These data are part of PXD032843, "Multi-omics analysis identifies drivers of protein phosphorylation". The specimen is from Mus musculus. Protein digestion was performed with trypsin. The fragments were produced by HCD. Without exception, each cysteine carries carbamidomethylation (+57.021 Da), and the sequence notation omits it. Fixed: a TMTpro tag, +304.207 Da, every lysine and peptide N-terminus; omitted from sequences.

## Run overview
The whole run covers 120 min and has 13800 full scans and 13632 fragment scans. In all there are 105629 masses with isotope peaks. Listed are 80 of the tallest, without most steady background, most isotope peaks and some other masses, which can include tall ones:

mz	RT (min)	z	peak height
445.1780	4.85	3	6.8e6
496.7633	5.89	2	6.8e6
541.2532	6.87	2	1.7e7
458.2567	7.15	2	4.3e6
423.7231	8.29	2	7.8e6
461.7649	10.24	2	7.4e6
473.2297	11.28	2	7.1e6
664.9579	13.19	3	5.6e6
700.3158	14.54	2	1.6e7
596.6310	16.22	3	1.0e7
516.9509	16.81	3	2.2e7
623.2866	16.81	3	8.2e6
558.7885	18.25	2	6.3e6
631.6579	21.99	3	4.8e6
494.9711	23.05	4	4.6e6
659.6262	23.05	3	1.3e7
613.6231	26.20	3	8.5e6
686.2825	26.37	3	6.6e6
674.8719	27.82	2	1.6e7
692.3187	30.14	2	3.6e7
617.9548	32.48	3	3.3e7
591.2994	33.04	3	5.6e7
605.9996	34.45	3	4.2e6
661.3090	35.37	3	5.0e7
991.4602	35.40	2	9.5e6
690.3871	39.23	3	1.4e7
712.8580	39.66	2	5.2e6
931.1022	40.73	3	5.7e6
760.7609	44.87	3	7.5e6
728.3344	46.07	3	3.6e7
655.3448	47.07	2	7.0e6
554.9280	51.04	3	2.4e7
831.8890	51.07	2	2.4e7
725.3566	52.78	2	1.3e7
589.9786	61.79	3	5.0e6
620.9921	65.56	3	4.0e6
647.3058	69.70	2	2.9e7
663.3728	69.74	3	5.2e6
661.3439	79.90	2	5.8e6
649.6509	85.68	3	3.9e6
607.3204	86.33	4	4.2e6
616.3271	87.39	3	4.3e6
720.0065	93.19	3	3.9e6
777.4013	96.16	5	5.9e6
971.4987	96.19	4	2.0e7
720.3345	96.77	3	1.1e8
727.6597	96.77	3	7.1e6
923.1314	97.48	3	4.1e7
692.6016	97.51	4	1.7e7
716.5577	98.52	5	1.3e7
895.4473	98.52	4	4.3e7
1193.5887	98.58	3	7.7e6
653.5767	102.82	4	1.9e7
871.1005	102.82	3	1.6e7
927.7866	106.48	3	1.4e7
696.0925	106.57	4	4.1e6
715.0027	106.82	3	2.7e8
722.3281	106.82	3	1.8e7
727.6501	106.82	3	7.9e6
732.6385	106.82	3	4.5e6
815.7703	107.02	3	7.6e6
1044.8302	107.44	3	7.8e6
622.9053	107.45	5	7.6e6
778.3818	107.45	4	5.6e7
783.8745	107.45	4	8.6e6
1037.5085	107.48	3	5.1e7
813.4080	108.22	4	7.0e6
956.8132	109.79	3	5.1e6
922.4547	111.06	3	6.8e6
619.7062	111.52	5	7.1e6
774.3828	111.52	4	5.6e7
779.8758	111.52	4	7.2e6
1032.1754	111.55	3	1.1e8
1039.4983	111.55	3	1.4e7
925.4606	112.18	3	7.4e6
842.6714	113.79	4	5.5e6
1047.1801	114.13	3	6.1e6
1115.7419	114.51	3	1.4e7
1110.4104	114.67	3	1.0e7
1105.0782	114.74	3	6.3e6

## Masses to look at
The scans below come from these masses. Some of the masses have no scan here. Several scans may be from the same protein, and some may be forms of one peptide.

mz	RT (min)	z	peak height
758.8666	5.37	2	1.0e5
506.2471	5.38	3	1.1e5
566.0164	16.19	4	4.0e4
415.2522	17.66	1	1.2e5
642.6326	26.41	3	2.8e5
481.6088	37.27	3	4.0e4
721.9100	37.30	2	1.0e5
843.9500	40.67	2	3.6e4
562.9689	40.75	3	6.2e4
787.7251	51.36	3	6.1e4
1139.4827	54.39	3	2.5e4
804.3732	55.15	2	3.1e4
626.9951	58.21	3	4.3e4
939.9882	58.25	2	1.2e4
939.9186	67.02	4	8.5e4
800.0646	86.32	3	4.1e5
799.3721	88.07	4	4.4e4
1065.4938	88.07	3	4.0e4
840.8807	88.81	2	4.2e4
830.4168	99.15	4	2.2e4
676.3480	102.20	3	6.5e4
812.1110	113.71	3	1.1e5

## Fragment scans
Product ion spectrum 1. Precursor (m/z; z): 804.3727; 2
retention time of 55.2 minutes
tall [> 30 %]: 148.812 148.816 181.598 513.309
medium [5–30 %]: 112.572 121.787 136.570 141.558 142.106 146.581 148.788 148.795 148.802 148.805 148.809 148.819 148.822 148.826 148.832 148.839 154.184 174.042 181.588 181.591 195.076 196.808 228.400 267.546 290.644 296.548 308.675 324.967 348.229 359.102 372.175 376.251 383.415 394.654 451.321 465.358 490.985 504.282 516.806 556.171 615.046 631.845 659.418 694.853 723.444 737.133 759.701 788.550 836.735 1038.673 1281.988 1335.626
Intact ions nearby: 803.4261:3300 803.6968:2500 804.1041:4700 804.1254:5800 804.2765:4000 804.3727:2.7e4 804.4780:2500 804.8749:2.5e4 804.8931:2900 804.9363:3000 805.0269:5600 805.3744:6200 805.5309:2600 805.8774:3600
Fragment matches: 376.25 b(1) +A, 513.31 b(2) +H, 723.44 b(4) +PL, 504.28 b(7)-H3PO4++
Peptide: AHPLSQS(+79.97)FSSY
Chance of being right: 0.25
Also possible: AHPLS(+79.97)QSFSSY - 0.15; AHPLSQSFSSY(+79.97) - 0.15
Positional isomers that this scan does not fully resolve.
From: Tumor protein D52-like 2 (Tpd52l2, A2AUD5), if the peptide is right

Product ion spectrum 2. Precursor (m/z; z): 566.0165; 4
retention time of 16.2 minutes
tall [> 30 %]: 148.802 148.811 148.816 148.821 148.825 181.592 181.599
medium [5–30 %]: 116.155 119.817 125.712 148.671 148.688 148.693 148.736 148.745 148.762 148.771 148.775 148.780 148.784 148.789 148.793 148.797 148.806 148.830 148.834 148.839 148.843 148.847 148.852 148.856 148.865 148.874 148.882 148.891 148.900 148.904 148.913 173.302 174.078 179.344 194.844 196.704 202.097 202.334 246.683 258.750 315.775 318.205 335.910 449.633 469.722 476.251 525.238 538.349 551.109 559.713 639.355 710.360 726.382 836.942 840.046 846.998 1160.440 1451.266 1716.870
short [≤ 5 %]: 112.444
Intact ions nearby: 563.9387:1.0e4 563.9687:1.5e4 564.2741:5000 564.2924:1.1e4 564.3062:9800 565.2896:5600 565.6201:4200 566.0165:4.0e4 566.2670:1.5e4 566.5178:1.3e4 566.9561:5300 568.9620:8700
Fragment matches: 538.35 y(2) +SK, 318.21 y(3)++ +P, 525.24 b(6)++, 710.36 y(10)-H2O++, 639.36 b(3)-H2O, 726.38 b(4)-H3PO4, 476.25 b(6)-H3PO4++
Peptide: QSHS(+79.97)PQPSS(+79.97)PEPSK
Chance of being right: 0.45
Also possible: QS(+79.97)HSPQPSS(+79.97)PEPSK - 0.30; QSHS(+79.97)PQPS(+79.97)SPEPSK - 0.10; QS(+79.97)HSPQPS(+79.97)SPEPSK - 0.05
Positional isomers that this scan does not fully resolve.
From: Junctophilin-1 (Jph1, Q9ET80)

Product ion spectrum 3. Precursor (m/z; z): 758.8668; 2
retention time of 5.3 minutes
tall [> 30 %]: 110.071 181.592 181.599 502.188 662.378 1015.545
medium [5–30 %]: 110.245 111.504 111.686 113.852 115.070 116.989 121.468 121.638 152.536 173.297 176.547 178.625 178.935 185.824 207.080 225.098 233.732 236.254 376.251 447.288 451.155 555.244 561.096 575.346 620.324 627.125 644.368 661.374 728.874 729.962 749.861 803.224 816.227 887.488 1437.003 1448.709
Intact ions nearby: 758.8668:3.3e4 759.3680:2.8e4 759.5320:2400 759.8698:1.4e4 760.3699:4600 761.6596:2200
Fragment matches: 502.19 y(5), 376.25 b(1) +A, 447.29 b(2) +A, 575.35 b(3) +Q, 662.38 b(4) +S, 887.49 b(6) +PQ, 1015.55 b(7) +Q, 620.32 b(9)++ +HS, 644.37 b(4)-H2O, 749.86 parent-H2O++, 110.07 immonium H
Peptide: AAQSPQQHSSGD
Chance of being right: 0.99
From: Monocarboxylate transporter 1 (Slc16a1, P53986)

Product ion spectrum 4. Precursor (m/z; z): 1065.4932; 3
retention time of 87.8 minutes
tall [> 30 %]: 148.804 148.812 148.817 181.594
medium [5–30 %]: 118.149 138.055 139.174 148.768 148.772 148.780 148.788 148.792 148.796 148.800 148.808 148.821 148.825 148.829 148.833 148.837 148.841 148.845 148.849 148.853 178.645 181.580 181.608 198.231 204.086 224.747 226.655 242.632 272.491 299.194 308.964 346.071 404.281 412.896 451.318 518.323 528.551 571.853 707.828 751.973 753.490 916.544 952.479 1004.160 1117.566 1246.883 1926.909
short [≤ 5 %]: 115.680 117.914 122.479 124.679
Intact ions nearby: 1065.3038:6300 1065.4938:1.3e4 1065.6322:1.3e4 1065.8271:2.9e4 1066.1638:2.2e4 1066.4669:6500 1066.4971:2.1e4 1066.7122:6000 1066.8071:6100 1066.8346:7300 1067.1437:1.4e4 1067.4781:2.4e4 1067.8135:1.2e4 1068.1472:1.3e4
Fragment matches: 451.32 y(1) +K, 404.28 b(1) +V, 518.32 b(2) +N, 916.54 b(6)
Peptide: VNPTVTFS(+79.97)ENYTCSDSEEGLEK
Chance of being right: 0.15
Also possible: VNPTVTFSENY(+79.97)TCSDSEEGLEK - 0.15; VNPTVTFSENYTCSDS(+79.97)EEGLEK - 0.10; VNPTVTFSENYTCS(+79.97)DSEEGLEK - 0.10
Positional isomers that this scan does not fully resolve.
From: cGMP-inhibited 3',5'-cyclic phosphodiesterase 3A (Pde3a, Q9Z0X4), if the peptide is right

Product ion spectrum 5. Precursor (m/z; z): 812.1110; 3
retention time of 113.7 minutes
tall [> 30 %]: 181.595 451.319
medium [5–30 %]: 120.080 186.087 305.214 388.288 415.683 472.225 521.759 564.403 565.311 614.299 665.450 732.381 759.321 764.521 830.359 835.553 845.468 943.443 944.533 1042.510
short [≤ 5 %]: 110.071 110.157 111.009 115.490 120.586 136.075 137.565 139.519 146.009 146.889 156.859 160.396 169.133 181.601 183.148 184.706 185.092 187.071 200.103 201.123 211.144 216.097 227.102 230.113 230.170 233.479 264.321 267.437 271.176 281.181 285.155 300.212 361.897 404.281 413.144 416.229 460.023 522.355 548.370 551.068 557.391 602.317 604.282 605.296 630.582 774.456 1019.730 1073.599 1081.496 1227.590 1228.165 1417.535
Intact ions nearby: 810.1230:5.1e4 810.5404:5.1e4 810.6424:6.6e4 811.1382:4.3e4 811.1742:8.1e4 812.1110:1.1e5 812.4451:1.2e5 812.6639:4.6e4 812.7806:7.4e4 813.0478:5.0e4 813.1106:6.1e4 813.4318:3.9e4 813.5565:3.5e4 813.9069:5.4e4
Fragment matches: 451.32 y(1) +K, 564.40 y(2) +L, 665.45 y(3) +T, 764.52 y(4) +V, 835.55 y(5) +A, 759.32 b(4), 830.36 b(5) +A, 943.44 b(6) +L, 1042.51 b(7) +V, 1227.59 b(9) +QG, 732.38 b(5)-H3PO4, 845.47 b(6)-H3PO4, 944.53 b(7)-H3PO4, 200.10 internal GAA, 285.16 internal VQG, 305.21 intact tag
Peptide: S(+79.97)TGEALVQGLMGAAVTLK
Chance of being right: 0.55
Also possible: ST(+79.97)GEALVQGLMGAAVTLK - 0.40
Positional isomers that this scan does not fully resolve.
From: Ubiquinone biosynthesis protein COQ9, mitochondrial (Coq9, Q8K1Z0)

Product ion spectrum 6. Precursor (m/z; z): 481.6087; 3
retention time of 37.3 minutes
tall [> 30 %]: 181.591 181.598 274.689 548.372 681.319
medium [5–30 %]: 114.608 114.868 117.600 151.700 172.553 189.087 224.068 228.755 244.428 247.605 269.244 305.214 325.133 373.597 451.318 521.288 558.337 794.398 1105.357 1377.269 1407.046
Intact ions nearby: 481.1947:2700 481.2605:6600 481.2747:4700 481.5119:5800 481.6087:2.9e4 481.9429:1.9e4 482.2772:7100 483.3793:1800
Fragment matches: 451.32 y(1) +K, 548.37 y(2) +P, 274.69 y(2)++, 521.29 b(2) +ES, 681.32 b(3) +C, 794.40 b(4) +L, 305.21 intact tag
Peptide: ESCLTPK
Chance of being right: 0.99
From: Albumin (Alb, P07724)

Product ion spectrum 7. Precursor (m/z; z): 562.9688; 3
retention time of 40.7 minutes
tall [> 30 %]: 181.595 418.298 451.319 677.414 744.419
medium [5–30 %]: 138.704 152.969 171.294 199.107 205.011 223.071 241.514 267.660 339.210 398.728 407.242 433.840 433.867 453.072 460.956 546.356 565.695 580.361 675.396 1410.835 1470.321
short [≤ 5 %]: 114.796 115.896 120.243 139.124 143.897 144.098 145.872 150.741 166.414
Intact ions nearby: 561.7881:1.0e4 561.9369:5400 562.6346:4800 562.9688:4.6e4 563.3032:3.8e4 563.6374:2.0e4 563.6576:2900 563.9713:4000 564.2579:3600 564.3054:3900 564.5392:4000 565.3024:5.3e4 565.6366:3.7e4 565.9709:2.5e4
Fragment matches: 451.32 y(1) +K, 580.36 y(2) +E, 677.41 y(3) +P, 339.21 y(3)++, 418.30 b(1) +L, 546.36 b(2) +Q, 675.40 b(3) +E, 744.42 b(4)-H3PO4
Peptide: LQES(+79.97)PAPEK
Chance of being right: 0.99
From: Nuclear mitotic apparatus protein 1 (Numa1, E9Q7G0)

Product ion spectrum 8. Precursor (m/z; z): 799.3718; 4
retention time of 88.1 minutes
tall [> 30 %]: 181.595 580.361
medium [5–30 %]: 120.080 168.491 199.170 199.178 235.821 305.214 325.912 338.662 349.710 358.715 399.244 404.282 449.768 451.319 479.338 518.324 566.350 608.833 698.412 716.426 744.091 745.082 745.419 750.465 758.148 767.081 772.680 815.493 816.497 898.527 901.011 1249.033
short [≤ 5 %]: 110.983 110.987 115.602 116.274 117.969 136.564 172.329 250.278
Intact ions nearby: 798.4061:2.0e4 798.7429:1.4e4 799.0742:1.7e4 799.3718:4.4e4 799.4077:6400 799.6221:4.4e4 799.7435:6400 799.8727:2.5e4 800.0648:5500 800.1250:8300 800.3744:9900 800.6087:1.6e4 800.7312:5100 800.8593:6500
Fragment matches: 451.32 y(1) +K, 580.36 y(2) +E, 750.47 y(4) +GL, 404.28 b(1) +V, 518.32 b(2) +N, 716.43 b(4) +PT, 815.49 b(5) +V, 698.41 b(4)-H2O, 898.53 b(6)-H3PO4, 120.08 immonium F, 305.21 intact tag
Peptide: VNPTVT(+79.97)FSENYTCSDSEEGLEK
Chance of being right: 0.60
Also possible: VNPTVTFS(+79.97)ENYTCSDSEEGLEK - 0.10; VNPTVTFSENYTCSDS(+79.97)EEGLEK - 0.05; VNPTVTFSENYTCS(+79.97)DSEEGLEK - 0.05
Positional isomers that this scan does not fully resolve.
From: cGMP-inhibited 3',5'-cyclic phosphodiesterase 3A (Pde3a, Q9Z0X4), if the peptide is right

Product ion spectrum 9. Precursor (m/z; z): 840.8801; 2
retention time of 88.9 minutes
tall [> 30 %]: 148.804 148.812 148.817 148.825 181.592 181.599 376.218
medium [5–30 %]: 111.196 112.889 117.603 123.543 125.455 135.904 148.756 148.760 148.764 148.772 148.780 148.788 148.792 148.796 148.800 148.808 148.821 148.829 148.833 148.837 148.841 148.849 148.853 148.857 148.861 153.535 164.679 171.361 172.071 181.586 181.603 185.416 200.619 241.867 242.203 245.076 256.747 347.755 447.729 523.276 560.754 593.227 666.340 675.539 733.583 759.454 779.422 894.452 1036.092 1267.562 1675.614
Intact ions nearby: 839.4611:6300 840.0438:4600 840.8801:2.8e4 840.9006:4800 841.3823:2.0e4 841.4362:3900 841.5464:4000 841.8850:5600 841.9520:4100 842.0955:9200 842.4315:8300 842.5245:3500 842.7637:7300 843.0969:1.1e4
Fragment matches: none
Peptide: no peptide assigned

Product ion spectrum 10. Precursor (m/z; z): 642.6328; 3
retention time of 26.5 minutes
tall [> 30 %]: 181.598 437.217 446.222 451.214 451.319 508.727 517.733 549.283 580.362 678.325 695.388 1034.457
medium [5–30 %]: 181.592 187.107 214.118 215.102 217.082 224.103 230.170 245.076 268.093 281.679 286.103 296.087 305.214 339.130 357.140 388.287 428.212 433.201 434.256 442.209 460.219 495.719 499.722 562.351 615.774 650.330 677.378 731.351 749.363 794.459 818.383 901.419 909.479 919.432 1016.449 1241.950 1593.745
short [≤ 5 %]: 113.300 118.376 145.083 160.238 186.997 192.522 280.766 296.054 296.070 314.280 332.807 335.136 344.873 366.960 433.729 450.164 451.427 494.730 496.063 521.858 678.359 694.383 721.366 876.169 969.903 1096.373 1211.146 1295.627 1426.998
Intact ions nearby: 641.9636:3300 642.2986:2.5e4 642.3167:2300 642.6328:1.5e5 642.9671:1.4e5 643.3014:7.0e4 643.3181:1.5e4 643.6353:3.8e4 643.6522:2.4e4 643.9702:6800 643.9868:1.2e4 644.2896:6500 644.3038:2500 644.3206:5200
Fragment matches: 451.32 y(1) +K, 580.36 y(2) +E, 695.39 y(3) +D, 794.46 y(4) +V, 909.48 y(5) +D, 434.26 b(1) +E, 549.28 b(2) +D, 678.33 b(3) +E, 749.36 b(4) +A, 562.35 y(2)-H2O, 281.68 y(2)-H2O++, 677.38 y(3)-H2O, 678.36 y(3)-NH3, 731.35 b(4)-H2O, 818.38 b(5)-H3PO4, 919.43 b(6)-H3PO4, 1034.46 b(7)-H3PO4, 650.33 a(3), 721.37 a(4), 187.11 internal DV-CO, 215.10 internal DV, 217.08 internal TD, 245.08 internal DE, 305.21 intact tag
Peptide: EDEAS(+79.97)TDVDEK
Chance of being right: 0.80
Also possible: EDEAST(+79.97)DVDEK - 0.15
Positional isomers that this scan does not fully resolve.
From: Monocarboxylate transporter 1 (Slc16a1, P53986)

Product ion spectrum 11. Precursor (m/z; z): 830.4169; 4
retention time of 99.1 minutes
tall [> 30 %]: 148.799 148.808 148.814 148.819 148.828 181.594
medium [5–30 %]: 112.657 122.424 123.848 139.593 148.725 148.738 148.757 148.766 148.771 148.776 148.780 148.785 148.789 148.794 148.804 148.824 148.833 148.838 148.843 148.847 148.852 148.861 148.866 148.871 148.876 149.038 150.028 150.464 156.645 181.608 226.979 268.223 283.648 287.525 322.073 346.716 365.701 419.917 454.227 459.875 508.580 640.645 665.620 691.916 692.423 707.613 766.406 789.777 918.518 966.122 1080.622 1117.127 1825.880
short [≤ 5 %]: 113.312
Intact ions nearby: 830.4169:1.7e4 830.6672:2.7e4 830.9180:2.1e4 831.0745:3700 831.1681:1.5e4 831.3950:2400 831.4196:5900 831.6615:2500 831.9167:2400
Fragment matches: 692.42 y(4), 346.72 y(4)++, 918.52 y(6) +PE, 766.41 b(5)
Peptide: AVGSM(+15.99)PT(+79.97)AGSAGSVPENLNLFPEPGSK
Chance of being right: 0.25
Also possible: AVGSM(+15.99)PTAGS(+79.97)AGSVPENLNLFPEPGSK - 0.20; AVGSM(+15.99)PTAGSAGS(+79.97)VPENLNLFPEPGSK - 0.10
Positional isomers that this scan does not fully resolve.
From: Stromal membrane-associated protein 2 (Smap2, Q7TN29), if the peptide is right

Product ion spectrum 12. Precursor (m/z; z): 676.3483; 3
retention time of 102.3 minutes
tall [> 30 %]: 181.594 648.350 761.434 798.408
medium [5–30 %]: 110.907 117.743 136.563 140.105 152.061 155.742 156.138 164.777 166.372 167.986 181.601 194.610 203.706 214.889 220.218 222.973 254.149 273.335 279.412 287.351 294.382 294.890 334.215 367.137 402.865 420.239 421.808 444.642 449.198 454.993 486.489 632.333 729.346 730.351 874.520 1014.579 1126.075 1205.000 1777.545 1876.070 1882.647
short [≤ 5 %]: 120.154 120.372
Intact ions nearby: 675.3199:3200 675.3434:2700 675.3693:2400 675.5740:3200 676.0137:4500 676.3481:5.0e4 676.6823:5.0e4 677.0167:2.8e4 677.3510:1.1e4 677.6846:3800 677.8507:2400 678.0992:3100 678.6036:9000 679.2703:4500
Fragment matches: 632.33 y(6), 420.24 b(1) +D, 648.35 b(3) +LD, 761.43 b(4) +L, 874.52 b(5) +L, 798.41 y(8)-H3PO4, 1014.58 b(7)-H2O
Peptide: DLDLLASVPS(+79.97)PSSVSR
Chance of being right: 0.85
From: Stromal membrane-associated protein 2 (Smap2, Q7TN29)

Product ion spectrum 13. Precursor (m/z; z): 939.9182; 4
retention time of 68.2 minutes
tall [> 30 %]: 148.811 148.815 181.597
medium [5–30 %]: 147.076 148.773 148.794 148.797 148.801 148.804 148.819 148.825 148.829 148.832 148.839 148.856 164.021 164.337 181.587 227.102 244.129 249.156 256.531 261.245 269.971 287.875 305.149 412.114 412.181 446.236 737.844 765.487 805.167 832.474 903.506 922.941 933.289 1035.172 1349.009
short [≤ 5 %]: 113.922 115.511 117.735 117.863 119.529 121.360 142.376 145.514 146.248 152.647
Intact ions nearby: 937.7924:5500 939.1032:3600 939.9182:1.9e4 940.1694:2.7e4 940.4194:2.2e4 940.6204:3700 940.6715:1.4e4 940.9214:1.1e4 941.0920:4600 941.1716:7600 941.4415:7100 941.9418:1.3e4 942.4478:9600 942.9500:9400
Fragment matches: 147.08 y(1) +Q, 244.13 y(2) +P, 832.47 b(5), 903.51 b(6) +A, 227.10 y(2)-NH3
Peptide: LEEGVASDEEEAEGAEPGSAPGQEPEAPPPAT(+79.97)PQ
Chance of being right: 0.55
From: Myosin-14 (Myh14, Q6URW6), if the peptide is right

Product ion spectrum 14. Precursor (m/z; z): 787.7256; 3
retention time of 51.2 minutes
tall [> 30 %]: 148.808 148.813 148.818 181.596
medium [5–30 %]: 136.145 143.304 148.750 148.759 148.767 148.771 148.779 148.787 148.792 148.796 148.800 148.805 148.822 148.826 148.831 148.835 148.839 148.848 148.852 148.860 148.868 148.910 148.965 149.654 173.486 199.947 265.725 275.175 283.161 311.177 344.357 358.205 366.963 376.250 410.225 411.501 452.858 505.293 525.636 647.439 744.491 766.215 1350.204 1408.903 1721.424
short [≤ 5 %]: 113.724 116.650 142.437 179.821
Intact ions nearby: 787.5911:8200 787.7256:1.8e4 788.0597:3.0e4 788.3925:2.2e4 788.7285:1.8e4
Fragment matches: 647.44 y(3) +PVK, 744.49 y(4) +P, 376.25 b(1) +A, 505.29 b(2) +E
Peptide: AELGM(+15.99)NDS(+79.97)PSQSPPVK
Chance of being right: 0.45
Also possible: AELGM(+15.99)NDSPSQS(+79.97)PPVK - 0.40; AELGM(+15.99)NDSPS(+79.97)QSPPVK - 0.05
Positional isomers that this scan does not fully resolve.
From: Acetyl-coenzyme A synthetase, cytoplasmic (Acss2, Q9QXG4)

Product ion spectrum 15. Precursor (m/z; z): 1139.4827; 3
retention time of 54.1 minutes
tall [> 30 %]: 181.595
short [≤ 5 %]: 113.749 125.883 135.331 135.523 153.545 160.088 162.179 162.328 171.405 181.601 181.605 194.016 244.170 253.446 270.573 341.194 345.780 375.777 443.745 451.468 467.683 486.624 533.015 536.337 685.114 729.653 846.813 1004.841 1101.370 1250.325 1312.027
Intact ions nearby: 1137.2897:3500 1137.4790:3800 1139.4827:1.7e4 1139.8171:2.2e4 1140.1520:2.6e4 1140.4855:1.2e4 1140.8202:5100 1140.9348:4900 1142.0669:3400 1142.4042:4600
Fragment matches: none
Peptide: unidentified

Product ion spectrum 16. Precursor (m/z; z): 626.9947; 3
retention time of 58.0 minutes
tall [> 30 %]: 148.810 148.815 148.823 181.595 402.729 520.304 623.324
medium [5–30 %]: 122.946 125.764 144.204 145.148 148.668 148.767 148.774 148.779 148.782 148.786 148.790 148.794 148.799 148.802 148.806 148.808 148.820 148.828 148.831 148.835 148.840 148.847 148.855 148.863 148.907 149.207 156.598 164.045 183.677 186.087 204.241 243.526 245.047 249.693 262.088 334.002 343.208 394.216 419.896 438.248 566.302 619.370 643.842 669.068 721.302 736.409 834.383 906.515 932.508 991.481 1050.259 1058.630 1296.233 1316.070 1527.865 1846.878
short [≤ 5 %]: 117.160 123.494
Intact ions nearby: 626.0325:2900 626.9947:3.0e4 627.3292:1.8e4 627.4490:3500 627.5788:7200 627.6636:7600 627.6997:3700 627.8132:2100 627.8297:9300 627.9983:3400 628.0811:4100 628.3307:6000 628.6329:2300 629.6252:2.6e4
Fragment matches: 343.21 y(3) +PAR, 721.30 y(7), 834.38 y(8) +L, 520.30 b(3) +SGA, 619.37 b(4) +V, 932.51 b(8), 566.30 y(6)-H3PO4, 623.32 y(7)-H3PO4, 736.41 y(8)-H3PO4, 906.52 y(10)-H3PO4
Peptide: SGAVQGAGLLGPGS(+79.97)PAR
Chance of being right: 0.99
From: SLAIN motif-containing protein 2 (Slain2, Q8CI08)

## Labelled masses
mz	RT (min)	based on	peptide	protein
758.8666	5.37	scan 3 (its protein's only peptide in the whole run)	AAQSPQQHSSGD	Slc16a1 (rests on one peptide)
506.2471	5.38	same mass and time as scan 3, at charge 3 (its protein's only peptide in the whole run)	AAQSPQQHSSGD	Slc16a1 (rests on one peptide)
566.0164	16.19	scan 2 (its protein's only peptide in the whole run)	QSHS(+79.97)PQPSS(+79.97)PEPSK (site uncertain)	Jph1 (rests on one peptide)
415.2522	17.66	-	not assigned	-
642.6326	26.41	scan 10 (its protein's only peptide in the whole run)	EDEAS(+79.97)TDVDEK (site uncertain)	Slc16a1 (rests on one peptide)
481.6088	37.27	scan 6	ESCLTPK	Alb
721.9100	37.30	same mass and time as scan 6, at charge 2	ESCLTPK	Alb
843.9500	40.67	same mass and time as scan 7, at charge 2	LQES(+79.97)PAPEK	Numa1
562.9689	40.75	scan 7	LQES(+79.97)PAPEK	Numa1
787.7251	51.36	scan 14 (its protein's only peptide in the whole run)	AELGM(+15.99)NDS(+79.97)PSQSPPVK (site uncertain)	Acss2 (rests on one peptide)
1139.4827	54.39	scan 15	not assigned	-
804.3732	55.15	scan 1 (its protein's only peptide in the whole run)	AHPLSQS(+79.97)FSSY (only a guess)	Tpd52l2, if the peptide is right (rests on one peptide)
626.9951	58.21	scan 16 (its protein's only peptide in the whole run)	SGAVQGAGLLGPGS(+79.97)PAR	Slain2 (rests on one peptide)
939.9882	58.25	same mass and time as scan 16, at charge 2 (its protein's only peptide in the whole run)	SGAVQGAGLLGPGS(+79.97)PAR	Slain2 (rests on one peptide)
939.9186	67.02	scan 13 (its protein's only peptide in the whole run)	LEEGVASDEEEAEGAEPGSAPGQEPEAPPPAT(+79.97)PQ (uncertain)	Myh14, if the peptide is right (rests on one peptide)
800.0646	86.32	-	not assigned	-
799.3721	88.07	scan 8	VNPTVT(+79.97)FSENYTCSDSEEGLEK (uncertain)	Pde3a, if the peptide is right
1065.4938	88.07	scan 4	VNPTVTFS(+79.97)ENYTCSDSEEGLEK (only a guess)	Pde3a, if the peptide is right
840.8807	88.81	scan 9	not assigned	-
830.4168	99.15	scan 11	AVGSM(+15.99)PT(+79.97)AGSAGSVPENLNLFPEPGSK (only a guess)	Smap2, if the peptide is right
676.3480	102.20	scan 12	DLDLLASVPS(+79.97)PSSVSR	Smap2
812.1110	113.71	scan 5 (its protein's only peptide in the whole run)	S(+79.97)TGEALVQGLMGAAVTLK (site uncertain)	Coq9 (rests on one peptide)

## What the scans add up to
- Scans 3 and 10: 2 peptides of Monocarboxylate transporter 1 (Slc16a1, P53986). These scans cover residues 457-467 and 474-485 of its 493 residues.